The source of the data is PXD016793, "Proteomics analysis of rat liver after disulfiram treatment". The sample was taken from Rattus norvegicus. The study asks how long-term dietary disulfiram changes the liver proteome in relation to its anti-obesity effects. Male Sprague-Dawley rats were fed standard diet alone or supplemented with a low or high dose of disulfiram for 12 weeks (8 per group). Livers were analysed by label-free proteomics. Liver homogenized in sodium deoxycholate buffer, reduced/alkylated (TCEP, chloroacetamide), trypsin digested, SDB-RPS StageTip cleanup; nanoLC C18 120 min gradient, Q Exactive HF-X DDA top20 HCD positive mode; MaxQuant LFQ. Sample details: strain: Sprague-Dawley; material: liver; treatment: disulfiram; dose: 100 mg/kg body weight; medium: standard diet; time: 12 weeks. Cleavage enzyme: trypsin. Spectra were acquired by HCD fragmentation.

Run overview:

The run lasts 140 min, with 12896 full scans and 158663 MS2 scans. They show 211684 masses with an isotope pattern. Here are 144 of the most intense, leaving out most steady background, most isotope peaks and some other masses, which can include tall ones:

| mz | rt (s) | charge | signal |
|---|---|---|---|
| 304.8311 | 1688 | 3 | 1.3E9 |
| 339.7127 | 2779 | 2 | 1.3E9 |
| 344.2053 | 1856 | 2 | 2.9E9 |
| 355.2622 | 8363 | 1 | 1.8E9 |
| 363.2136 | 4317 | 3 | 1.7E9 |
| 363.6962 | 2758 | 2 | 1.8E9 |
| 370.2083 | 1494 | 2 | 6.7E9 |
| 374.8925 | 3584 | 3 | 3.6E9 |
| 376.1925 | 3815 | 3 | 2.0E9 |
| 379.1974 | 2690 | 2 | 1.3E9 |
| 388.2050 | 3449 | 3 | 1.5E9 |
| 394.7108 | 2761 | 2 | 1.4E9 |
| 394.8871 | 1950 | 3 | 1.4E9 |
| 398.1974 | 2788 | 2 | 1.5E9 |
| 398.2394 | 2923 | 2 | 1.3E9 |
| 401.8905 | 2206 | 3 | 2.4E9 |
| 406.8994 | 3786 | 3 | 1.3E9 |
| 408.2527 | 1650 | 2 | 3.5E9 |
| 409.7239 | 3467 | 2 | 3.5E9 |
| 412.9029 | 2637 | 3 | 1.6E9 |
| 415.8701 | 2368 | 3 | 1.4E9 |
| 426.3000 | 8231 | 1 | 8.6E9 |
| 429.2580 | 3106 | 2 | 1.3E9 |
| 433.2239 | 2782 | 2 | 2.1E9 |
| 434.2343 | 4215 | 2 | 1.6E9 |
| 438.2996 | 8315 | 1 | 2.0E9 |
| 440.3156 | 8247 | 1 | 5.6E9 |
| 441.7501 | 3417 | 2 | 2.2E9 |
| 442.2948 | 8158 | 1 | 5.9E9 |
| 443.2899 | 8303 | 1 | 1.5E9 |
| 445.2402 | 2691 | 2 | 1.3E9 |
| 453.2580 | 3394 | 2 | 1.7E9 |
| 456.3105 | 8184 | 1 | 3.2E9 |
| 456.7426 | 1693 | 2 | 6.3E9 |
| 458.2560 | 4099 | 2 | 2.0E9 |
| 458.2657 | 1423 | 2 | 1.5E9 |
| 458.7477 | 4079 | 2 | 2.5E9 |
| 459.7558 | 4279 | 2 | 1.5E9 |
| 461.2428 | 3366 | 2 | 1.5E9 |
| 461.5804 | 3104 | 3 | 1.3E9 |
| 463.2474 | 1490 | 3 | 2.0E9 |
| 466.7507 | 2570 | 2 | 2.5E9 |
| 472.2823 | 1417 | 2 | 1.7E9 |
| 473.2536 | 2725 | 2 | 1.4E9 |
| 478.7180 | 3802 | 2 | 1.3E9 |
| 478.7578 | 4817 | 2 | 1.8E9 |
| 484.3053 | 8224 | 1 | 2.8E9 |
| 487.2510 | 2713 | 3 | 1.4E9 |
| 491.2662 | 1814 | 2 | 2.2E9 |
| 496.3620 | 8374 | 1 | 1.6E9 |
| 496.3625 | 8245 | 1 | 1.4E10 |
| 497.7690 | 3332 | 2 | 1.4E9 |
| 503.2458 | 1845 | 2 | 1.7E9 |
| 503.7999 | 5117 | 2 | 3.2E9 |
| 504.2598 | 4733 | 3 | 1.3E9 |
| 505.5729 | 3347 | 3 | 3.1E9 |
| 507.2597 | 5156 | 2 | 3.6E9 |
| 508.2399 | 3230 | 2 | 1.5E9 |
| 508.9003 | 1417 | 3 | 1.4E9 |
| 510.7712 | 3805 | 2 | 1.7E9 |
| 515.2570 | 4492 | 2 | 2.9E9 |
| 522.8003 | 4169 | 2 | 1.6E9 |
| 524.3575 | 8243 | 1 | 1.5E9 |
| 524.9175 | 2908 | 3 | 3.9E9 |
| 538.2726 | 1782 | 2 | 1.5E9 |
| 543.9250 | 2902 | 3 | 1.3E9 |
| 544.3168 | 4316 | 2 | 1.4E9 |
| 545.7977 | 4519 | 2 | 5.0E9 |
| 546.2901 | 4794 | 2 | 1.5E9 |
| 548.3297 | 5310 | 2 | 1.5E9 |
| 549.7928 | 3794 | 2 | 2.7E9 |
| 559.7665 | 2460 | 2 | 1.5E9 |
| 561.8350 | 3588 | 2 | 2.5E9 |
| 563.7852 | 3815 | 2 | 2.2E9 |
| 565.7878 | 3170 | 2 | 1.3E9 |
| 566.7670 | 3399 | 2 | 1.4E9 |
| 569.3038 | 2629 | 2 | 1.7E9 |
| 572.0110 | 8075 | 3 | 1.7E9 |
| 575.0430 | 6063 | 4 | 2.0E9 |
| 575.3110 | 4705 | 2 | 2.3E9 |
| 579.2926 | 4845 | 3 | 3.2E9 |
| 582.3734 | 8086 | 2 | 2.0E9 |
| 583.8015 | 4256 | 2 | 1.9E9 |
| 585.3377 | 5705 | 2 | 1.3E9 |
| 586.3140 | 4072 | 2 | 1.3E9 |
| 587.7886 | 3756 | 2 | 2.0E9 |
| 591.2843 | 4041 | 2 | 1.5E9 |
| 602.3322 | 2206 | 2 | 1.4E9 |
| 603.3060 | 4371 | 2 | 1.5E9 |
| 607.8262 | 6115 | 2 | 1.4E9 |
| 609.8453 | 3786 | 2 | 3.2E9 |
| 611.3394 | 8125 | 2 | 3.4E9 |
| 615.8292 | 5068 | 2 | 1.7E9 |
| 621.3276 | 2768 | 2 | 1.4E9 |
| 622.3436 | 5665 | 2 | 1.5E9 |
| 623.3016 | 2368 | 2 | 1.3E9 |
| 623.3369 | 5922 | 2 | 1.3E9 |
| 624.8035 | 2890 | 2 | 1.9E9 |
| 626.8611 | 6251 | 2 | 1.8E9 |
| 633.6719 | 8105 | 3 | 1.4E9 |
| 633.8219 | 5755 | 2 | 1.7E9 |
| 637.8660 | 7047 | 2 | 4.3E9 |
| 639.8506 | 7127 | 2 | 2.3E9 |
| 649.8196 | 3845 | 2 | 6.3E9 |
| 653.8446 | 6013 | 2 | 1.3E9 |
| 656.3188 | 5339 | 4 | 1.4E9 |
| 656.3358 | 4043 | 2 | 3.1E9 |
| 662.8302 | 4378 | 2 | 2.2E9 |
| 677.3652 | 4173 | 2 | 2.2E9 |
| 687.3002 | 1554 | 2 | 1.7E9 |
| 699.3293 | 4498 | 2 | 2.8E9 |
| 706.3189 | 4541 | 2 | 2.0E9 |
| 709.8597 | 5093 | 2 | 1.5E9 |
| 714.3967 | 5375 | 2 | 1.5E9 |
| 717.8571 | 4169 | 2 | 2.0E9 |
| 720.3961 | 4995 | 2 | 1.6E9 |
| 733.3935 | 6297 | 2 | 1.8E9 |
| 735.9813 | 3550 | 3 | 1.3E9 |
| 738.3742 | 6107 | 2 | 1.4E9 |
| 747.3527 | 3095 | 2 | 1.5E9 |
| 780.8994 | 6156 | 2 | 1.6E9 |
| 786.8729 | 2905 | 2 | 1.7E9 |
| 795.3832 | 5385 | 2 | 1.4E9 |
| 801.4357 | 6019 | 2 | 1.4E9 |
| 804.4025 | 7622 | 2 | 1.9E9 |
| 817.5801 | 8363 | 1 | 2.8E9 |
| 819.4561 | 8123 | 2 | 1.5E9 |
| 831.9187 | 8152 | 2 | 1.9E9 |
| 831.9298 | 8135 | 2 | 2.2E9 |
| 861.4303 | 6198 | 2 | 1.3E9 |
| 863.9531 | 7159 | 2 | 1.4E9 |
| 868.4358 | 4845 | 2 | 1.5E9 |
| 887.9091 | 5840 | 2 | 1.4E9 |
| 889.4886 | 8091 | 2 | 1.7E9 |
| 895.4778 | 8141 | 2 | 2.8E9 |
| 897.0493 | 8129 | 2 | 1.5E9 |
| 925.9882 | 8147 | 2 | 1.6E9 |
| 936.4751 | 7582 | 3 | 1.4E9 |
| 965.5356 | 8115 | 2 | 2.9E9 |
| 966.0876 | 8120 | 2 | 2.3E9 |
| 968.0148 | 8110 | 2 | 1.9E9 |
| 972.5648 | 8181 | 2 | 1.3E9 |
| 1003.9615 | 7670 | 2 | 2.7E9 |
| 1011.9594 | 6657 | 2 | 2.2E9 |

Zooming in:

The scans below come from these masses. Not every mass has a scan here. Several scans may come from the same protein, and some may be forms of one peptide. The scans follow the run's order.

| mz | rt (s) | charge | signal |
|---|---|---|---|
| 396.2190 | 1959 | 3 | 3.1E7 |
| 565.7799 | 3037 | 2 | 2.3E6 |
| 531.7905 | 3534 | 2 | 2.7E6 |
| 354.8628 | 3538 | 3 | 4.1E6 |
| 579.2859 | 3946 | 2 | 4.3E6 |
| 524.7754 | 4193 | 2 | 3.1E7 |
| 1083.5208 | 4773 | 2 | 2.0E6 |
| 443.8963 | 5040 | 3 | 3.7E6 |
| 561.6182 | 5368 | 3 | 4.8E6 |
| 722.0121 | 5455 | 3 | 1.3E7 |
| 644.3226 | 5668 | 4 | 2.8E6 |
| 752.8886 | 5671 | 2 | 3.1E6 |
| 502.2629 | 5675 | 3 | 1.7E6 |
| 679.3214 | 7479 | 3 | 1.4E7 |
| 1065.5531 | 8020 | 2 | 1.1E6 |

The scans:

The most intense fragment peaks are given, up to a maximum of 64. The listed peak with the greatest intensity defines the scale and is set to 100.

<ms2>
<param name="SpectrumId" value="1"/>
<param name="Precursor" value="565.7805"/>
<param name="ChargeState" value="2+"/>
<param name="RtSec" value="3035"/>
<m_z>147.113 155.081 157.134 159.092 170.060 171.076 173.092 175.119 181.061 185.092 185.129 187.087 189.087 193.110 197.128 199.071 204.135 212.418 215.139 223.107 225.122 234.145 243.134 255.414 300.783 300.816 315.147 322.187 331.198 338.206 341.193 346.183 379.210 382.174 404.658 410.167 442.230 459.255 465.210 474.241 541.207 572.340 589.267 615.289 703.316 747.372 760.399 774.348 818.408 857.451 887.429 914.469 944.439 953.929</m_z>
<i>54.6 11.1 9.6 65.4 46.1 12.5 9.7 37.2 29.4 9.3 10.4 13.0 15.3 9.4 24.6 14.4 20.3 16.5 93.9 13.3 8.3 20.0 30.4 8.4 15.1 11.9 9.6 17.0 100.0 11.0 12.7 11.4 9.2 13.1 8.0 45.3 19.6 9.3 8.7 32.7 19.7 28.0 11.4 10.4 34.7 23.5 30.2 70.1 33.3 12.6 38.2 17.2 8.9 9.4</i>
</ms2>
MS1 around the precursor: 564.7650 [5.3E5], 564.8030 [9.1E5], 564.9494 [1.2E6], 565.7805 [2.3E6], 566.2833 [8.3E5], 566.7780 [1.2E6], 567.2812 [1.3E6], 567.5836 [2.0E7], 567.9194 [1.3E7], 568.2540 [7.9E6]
Interpreted peaks:
* 147.113 = y1 +K
* 234.145 = y2 +S
* 331.198 = y3 +P
* 459.255 = y4 +Q
* 572.340 = y5 +L
* 760.399 = y7 +GM
* 857.451 = y8 +P
* 914.469 = y9 +G
* 442.230 = y4-NH3
* 199.071 = b2-H2O
* 410.167 = b5-H2O
* 541.207 = b6-H2O
* 189.087 = a2
Peptide: ESGPGMLQPSK
Reliability: 0.99
Protein: Ig-like domain-containing protein (ENSRNOG00000070832, A0A8I6GE36)

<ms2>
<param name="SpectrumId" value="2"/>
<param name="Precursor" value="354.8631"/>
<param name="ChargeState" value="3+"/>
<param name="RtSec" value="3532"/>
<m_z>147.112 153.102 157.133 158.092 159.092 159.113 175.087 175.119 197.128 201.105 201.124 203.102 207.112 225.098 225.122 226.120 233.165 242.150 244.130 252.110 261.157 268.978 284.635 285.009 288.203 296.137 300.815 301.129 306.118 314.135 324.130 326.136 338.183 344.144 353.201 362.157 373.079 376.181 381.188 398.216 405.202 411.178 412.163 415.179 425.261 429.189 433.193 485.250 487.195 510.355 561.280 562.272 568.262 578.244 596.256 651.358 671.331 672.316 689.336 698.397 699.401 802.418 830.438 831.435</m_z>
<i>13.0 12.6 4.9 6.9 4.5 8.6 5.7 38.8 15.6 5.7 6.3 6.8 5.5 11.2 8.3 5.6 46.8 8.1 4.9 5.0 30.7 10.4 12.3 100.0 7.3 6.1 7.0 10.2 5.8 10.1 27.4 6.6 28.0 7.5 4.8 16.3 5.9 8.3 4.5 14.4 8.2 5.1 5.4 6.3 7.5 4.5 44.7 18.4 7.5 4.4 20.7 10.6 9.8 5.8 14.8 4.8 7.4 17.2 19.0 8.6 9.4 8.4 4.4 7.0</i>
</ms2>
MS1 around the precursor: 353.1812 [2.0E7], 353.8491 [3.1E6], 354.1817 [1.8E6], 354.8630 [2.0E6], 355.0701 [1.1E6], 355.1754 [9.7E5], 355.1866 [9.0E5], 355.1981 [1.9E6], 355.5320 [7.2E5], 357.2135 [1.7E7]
Interpreted peaks:
* 147.112 = y1 +K
* 398.216 = y3 +HN
* 561.280 = y4 +Y
* 689.336 = y5 +Q
* 261.157 = b2 +LF
* 802.418 = b6
* 244.130 = y2-NH3
* 381.188 = y3-NH3
* 672.316 = y5-NH3
* 233.165 = a2
* 429.189 = int(QYH)
Peptide: LFLQYHNK
Reliability: 0.99
Protein: Haloacid dehalogenase like hydrolase domain containing 5 (Hdhd5, D3ZQB6)

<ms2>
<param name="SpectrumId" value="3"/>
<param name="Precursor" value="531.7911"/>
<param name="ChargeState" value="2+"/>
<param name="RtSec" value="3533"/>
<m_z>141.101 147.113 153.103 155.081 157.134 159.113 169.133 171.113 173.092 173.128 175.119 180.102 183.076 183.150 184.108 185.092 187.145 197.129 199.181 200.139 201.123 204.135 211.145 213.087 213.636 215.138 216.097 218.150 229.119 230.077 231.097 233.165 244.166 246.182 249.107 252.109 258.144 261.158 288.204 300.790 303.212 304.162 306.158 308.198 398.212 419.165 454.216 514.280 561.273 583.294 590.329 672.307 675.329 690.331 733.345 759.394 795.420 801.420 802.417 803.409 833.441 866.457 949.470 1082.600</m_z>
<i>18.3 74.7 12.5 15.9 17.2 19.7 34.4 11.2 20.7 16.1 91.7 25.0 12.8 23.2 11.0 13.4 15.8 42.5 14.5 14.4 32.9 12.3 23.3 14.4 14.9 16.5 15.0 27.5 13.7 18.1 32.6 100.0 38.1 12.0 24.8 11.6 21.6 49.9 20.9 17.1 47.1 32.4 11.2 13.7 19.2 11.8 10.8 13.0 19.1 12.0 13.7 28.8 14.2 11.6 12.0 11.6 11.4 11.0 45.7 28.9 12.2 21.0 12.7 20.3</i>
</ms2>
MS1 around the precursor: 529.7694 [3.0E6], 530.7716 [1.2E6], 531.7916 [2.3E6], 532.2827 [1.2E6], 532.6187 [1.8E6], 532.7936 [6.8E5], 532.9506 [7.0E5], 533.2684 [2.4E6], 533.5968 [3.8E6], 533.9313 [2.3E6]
The same neutral mass as scan 2, at another charge and at about the same time. The peaks in common include that scan's b2, b6, y1, y3 and y4.
Interpreted peaks:
* 147.113 = y1 +K
* 398.212 = y3 +HN
* 561.273 = y4 +Y
* 261.158 = b2 +LF
* 802.417 = b6
* 672.307 = y5-NH3
* 233.165 = a2
Peptide: LFLQYHNK
Reliability: 0.99
Protein: Haloacid dehalogenase like hydrolase domain containing 5 (Hdhd5, D3ZQB6)

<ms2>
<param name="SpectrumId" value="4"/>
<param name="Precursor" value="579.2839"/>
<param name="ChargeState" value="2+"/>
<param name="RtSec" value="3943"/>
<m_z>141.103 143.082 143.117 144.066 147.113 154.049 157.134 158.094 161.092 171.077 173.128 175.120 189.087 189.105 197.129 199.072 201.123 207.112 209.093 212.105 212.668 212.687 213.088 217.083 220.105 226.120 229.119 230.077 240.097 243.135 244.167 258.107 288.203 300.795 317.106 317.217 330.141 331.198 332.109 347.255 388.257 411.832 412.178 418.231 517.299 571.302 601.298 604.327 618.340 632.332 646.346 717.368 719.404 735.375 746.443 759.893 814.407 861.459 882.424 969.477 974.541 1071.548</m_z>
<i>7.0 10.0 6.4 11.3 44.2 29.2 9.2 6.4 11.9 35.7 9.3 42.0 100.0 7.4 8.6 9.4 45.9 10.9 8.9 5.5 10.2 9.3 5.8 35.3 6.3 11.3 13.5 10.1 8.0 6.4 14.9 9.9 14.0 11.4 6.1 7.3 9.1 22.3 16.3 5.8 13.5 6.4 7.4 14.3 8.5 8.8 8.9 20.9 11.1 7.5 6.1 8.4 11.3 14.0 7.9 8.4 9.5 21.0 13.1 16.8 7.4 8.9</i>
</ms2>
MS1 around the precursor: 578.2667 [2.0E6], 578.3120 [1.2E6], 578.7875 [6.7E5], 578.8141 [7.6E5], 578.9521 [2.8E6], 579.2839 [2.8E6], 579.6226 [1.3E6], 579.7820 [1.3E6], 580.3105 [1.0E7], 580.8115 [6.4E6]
Interpreted peaks:
* 147.113 = y1 +K
* 331.198 = y3 +PS
* 418.231 = y4 +S
* 517.299 = y5 +V
* 604.327 = y6 +S
* 735.375 = y7 +M
* 969.477 = y9 +SF
* 189.087 = b2 +ST
* 717.368 = y7-H2O
* 171.077 = b2-H2O
* 258.107 = b3-H2O
* 161.092 = a2
Peptide: STSFMSVSPSK
Reliability: 0.90
Protein: DEP domain containing MTOR-interacting protein (Deptor, A0A8I6AIZ7)

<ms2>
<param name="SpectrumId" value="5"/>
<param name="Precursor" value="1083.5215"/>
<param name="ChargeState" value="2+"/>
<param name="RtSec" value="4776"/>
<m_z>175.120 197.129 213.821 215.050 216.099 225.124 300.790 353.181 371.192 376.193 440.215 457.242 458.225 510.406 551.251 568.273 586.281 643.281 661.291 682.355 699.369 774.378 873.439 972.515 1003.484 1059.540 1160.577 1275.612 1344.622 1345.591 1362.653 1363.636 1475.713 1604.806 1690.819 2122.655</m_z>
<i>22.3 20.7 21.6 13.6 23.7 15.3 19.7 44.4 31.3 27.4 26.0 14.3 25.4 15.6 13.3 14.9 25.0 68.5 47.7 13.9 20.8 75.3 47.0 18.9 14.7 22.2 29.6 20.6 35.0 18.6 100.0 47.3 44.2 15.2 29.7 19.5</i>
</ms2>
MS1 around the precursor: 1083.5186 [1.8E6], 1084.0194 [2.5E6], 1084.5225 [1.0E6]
Interpreted peaks: none made
Peptide: unknown

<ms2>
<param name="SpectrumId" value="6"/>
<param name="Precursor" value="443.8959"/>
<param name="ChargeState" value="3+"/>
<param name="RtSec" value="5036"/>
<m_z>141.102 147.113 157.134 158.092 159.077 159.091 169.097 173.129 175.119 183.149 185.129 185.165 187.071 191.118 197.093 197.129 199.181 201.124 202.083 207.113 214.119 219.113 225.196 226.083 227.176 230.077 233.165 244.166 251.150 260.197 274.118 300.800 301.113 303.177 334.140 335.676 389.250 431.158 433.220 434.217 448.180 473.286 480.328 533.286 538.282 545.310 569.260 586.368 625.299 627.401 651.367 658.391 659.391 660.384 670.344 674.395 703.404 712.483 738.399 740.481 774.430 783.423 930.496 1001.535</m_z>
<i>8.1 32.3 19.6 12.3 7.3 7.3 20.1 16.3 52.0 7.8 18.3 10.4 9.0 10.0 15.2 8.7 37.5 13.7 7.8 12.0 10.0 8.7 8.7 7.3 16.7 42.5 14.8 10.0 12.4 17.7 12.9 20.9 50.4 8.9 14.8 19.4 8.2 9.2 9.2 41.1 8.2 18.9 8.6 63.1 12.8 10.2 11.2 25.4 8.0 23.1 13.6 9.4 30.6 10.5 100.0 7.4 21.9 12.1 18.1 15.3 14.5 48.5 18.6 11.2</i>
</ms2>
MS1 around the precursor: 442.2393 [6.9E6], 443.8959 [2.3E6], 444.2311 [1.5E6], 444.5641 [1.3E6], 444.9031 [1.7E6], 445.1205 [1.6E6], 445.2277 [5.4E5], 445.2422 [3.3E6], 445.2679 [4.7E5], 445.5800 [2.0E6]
Interpreted peaks:
* 175.119 = y1 +R
* 303.177 = y2 +Q
* 434.217 = y3 +M
* 533.286 = y4 +V
* 670.344 = y5 +H
* 335.676 = y5^2
* 783.423 = y6 +L
* 930.496 = y7 +F
* 1001.535 = y8 +A
* 214.119 = b2 +VN
* 158.092 = y1-NH3
* 197.093 = b2-NH3
* 301.113 = int(NDA)
* 334.140 = int(DAF)
* 448.180 = int(NDAF)
Peptide: VNDAFLHVMQR
Reliability: 0.99
Protein: Quinone oxidoreductase-like protein 2 (B0BNC9)

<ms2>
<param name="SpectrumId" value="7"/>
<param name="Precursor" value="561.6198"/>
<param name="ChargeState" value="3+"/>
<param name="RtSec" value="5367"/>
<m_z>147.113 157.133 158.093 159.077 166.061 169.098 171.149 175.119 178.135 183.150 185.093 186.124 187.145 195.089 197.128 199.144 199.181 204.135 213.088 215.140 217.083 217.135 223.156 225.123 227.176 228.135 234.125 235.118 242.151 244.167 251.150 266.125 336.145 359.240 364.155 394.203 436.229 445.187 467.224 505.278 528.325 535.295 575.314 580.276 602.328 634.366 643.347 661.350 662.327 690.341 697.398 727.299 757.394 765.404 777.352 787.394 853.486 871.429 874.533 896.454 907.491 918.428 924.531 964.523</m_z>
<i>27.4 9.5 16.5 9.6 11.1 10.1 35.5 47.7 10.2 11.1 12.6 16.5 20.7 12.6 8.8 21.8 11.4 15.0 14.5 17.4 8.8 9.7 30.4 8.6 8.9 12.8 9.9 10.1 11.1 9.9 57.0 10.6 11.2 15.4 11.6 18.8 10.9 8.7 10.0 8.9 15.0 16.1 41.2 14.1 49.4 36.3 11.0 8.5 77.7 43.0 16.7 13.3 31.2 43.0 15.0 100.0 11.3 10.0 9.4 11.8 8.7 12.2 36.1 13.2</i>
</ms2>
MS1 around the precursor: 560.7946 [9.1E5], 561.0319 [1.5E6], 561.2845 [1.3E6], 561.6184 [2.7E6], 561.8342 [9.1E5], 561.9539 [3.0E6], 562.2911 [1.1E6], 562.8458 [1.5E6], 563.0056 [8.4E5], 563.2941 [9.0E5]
Interpreted peaks:
* 175.119 = y1 +R
* 359.240 = y3 +AL
* 575.314 = y5 +SE
* 690.341 = y6 +D
* 787.394 = y7 +P
* 394.203 = y7^2
* 918.428 = y8 +M
* 535.295 = b5
* 634.366 = b6 +V
* 765.404 = b7 +M
* 896.454 = b8 +M
* 158.093 = y1-NH3
Peptide: GVLHQVMMPDSEALR
Reliability: 0.99
Protein: DnaJ homolog subfamily C member 11 (Dnajc11, A6IUF7)

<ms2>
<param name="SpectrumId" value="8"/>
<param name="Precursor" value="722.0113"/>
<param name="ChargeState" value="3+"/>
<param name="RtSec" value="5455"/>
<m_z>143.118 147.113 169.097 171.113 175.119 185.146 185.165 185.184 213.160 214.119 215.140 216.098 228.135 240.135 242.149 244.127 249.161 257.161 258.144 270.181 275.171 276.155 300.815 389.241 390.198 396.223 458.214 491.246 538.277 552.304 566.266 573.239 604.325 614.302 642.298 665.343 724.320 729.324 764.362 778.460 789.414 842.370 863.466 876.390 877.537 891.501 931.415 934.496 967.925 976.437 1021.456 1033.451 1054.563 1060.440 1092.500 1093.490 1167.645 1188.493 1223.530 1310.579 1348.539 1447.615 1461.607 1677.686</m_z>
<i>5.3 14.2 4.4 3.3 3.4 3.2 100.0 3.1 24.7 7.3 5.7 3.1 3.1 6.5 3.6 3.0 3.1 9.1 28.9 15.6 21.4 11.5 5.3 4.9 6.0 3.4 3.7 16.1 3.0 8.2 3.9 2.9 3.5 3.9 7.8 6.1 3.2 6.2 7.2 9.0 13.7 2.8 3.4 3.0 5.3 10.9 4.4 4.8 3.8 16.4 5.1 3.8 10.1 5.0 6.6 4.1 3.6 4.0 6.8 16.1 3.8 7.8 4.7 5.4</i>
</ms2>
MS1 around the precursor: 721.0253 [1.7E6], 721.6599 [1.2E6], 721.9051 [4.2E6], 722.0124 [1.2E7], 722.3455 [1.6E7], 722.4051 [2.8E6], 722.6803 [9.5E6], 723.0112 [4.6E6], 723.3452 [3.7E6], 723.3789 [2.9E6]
Interpreted peaks:
* 147.113 = y1 +K
* 275.171 = y2 +Q
* 390.198 = y3 +D
* 491.246 = y4 +T
* 604.325 = y5 +I
* 764.362 = y6 +C[Carbamidomethyl]
* 1021.456 = y8 +EQ
* 1092.500 = y9 +A
* 1223.530 = y10 +M
* 1310.579 = y11 +S
* 1447.615 = y12 +H
* 724.320 = y12^2
* 976.437 = y17^2
* 213.160 = b2 +VI
* 270.181 = b3 +G
* 257.161 = y2-H2O
* 258.144 = y2-NH3
* 967.925 = y17-NH3^2
* 185.165 = a2
* 143.118 = int(IG-CO)
* 171.113 = int(IG)
* 215.140 = int(IT)
* 244.127 = int(GVS)
Peptide: VIGVSNFHSMAEQC[Carbamidomethyl]ITDQK
Reliability: 0.99
Protein: Quinone oxidoreductase-like protein 2 (B0BNC9)

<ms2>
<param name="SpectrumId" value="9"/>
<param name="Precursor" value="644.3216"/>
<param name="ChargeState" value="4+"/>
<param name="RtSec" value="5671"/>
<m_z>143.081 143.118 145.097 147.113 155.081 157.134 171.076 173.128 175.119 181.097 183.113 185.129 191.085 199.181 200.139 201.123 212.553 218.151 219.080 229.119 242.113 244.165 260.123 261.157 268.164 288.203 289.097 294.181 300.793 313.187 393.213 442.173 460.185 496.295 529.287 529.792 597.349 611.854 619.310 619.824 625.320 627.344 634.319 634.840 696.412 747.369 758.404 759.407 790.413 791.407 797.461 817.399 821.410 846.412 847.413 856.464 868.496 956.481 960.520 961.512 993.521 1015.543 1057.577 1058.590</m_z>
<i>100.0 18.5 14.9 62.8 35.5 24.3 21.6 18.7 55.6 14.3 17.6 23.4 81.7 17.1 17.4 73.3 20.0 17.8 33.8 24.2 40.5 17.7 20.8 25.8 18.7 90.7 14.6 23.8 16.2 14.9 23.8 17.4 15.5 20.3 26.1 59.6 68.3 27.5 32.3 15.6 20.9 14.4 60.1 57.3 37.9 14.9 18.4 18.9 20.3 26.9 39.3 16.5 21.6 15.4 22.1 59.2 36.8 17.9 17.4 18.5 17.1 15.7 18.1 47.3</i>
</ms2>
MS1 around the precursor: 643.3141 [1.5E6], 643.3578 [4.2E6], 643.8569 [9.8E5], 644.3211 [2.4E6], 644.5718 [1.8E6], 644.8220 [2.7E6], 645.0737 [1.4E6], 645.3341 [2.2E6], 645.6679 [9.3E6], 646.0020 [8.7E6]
Interpreted peaks:
* 147.113 = y1 +K
* 294.181 = y2 +F
* 261.157 = y5^2 +GAV
* 759.407 = y7 +HT
* 856.464 = y8 +P
* 993.521 = y9 +H
* 619.310 = y16^3
* 219.080 = b2 +SM
* 758.404 = y14-NH3^2
* 460.185 = b5-H2O
* 191.085 = a2
* 242.113 = int(STA-H2O)
* 260.123 = int(STA)
* 313.187 = int(ALQ)
Peptide: SMSTALQYC[Carbamidomethyl]QQGLIHPHTGAVFK
Reliability: 0.90
Protein: Quinone oxidoreductase-like protein 2 (B0BNC9)

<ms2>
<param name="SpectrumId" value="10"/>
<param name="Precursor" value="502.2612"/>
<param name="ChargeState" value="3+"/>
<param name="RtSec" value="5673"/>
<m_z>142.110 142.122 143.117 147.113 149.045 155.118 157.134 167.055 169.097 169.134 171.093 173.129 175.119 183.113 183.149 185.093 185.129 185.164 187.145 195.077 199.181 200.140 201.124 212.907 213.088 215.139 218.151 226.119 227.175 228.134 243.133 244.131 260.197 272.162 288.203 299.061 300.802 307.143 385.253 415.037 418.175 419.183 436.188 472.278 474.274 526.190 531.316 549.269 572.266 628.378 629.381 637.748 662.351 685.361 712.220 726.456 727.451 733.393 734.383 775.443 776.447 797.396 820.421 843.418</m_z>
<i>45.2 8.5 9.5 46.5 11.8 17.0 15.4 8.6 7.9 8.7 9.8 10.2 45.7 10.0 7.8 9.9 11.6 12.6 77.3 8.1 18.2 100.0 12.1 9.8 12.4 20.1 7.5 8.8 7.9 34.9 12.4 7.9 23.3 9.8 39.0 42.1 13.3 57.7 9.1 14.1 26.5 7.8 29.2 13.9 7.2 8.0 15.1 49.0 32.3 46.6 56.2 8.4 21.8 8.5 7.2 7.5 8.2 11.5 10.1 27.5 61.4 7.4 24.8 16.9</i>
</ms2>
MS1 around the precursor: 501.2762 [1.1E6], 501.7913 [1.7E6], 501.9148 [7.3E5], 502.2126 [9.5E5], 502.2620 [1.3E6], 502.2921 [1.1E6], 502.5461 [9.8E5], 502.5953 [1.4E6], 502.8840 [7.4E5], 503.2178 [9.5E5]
Interpreted peaks:
* 147.113 = y1 +K
* 307.143 = y2 +C[Carbamidomethyl]
* 436.188 = y3 +E
* 549.269 = y4 +L
* 662.351 = y5 +L
* 733.393 = y6 +A
* 820.421 = y7 +S
* 244.131 = b2 +DK
* 572.266 = b5 +AQE
* 685.361 = b6 +L
* 843.418 = b8 +SA
* 418.175 = y3-H2O
* 226.119 = b2-H2O
* 272.162 = int(LSA)
Peptide: DKAQELSALLEC[Carbamidomethyl]K
Reliability: 0.99
Protein: Haloacid dehalogenase like hydrolase domain containing 5 (Hdhd5, D3ZQB6)

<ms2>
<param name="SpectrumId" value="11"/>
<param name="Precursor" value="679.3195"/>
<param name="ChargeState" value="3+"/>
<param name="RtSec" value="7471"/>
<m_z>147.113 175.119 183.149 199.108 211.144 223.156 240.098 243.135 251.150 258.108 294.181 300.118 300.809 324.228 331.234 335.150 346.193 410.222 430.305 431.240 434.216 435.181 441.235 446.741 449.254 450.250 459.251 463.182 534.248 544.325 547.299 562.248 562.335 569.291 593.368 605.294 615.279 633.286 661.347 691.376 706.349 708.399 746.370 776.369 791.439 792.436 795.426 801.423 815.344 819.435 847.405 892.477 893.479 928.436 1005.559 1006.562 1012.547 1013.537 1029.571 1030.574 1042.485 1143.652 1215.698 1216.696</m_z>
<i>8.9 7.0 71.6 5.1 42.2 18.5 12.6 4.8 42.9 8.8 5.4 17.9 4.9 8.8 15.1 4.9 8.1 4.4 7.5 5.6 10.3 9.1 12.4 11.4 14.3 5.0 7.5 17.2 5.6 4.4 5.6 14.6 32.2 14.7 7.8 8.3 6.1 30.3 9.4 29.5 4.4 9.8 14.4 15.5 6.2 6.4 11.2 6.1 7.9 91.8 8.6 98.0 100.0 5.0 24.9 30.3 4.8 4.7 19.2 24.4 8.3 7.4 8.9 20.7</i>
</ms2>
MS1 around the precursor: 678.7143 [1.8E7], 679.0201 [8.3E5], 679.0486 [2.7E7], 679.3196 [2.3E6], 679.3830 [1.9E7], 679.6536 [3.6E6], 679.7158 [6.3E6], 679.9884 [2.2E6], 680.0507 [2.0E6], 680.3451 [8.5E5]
Interpreted peaks:
* 175.119 = y1 +R
* 335.150 = y2 +C[Carbamidomethyl]
* 434.216 = y3 +V
* 547.299 = y4 +L
* 661.347 = y5 +N
* 776.369 = y6 +D
* 847.405 = y7 +A
* 815.344 = b7
* 928.436 = b8 +I
* 1042.485 = b9 +N
Peptide: VDVHFC[Carbamidomethyl]GINFADNLVC[Carbamidomethyl]R
Reliability: 0.90
Protein: Quinone oxidoreductase-like protein 2 (B0BNC9)

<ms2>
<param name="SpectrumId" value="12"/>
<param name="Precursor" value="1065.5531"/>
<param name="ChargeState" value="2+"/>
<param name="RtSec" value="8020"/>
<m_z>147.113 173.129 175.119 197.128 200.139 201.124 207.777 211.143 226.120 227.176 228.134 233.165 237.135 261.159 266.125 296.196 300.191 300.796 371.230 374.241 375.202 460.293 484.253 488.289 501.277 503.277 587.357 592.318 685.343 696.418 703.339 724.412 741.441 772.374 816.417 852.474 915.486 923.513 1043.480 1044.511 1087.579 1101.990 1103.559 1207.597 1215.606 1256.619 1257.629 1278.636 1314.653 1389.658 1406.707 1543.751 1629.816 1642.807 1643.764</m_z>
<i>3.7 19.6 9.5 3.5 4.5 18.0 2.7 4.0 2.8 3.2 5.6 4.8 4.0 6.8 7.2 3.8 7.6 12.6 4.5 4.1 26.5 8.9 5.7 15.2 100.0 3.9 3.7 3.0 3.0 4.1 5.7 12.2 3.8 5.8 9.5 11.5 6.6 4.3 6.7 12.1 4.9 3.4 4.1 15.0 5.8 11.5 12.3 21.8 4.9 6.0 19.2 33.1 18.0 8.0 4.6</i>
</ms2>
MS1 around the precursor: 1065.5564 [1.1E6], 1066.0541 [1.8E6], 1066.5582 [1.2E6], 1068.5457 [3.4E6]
Interpreted peaks:
* 175.119 = y1 +R
* 501.277 = y4 +PQT
* 703.339 = y6 +SD
* 816.417 = y7 +L
* 915.486 = y8 +V
* 1207.597 = y10 +YE
* 1278.636 = y11 +A
* 1406.707 = y12 +Q
* 1543.751 = y13 +H
* 772.374 = y13^2
* 1642.807 = y14 +V
* 261.159 = b2 +LF
* 375.202 = b3 +N
* 488.289 = b4 +L
* 587.357 = b5 +V
* 724.412 = b6 +H
* 852.474 = b7 +Q
* 923.513 = b8 +A
* 1215.606 = b10 +YE
* 1629.816 = b14
* 484.253 = y4-NH3
* 1389.658 = y12-NH3
* 233.165 = a2
* 460.293 = a4
* 696.418 = a6
* 173.129 = int(LS-CO)
* 200.139 = int(NL-CO)
* 201.124 = int(LS)
* 226.120 = int(PQ)
* 228.134 = int(NL)
* 237.135 = int(VH)
* 266.125 = int(HQ)
* 300.191 = int(VLS)
Peptide: LFNLVHQAYEVLSDPQTR
Reliability: 0.99
Protein: DnaJ homolog subfamily C member 11 (Dnajc11, A6IUF7)

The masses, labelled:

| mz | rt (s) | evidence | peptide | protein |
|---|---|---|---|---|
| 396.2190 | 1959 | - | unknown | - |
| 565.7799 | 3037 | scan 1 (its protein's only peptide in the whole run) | ESGPGMLQPSK | Ig-like domain-containing protein (A0A8I6GE36) (rests on one peptide) |
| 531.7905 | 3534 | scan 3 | LFLQYHNK | Hdhd5 |
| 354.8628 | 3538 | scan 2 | LFLQYHNK | Hdhd5 |
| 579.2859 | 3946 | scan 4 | STSFMSVSPSK | Deptor |
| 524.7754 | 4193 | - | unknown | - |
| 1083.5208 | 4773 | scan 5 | unknown | - |
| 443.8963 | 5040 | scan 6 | VNDAFLHVMQR | Quinone oxidoreductase-like protein 2 (B0BNC9) |
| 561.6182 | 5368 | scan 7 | GVLHQVMMPDSEALR | Dnajc11 |
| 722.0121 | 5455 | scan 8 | VIGVSNFHSMAEQC[Carbamidomethyl]ITDQK | Quinone oxidoreductase-like protein 2 (B0BNC9) |
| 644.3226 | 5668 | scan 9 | SMSTALQYC[Carbamidomethyl]QQGLIHPHTGAVFK | Quinone oxidoreductase-like protein 2 (B0BNC9) |
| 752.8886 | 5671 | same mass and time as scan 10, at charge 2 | DKAQELSALLEC[Carbamidomethyl]K | Hdhd5 |
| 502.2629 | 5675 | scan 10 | DKAQELSALLEC[Carbamidomethyl]K | Hdhd5 |
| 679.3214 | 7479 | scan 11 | VDVHFC[Carbamidomethyl]GINFADNLVC[Carbamidomethyl]R | Quinone oxidoreductase-like protein 2 (B0BNC9) |
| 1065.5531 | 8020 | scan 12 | LFNLVHQAYEVLSDPQTR | Dnajc11 |

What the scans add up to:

- Scans 2, 3 and 10: 2 peptides of Haloacid dehalogenase like hydrolase domain containing 5 (Hdhd5, D3ZQB6). These scans cover residues 140-152 and 167-174 of its 422 residues.
- Scans 6, 8, 9 and 11: 4 peptides of Quinone oxidoreductase-like protein 2 (B0BNC9). These scans cover residues 56-72, 109-127, 303-325 and 329-339 of its 350 residues.
- Scans 7 and 12: 2 peptides of DnaJ homolog subfamily C member 11 (Dnajc11, A6IUF7). These scans cover residues 58-75 and 533-547 of its 559 residues.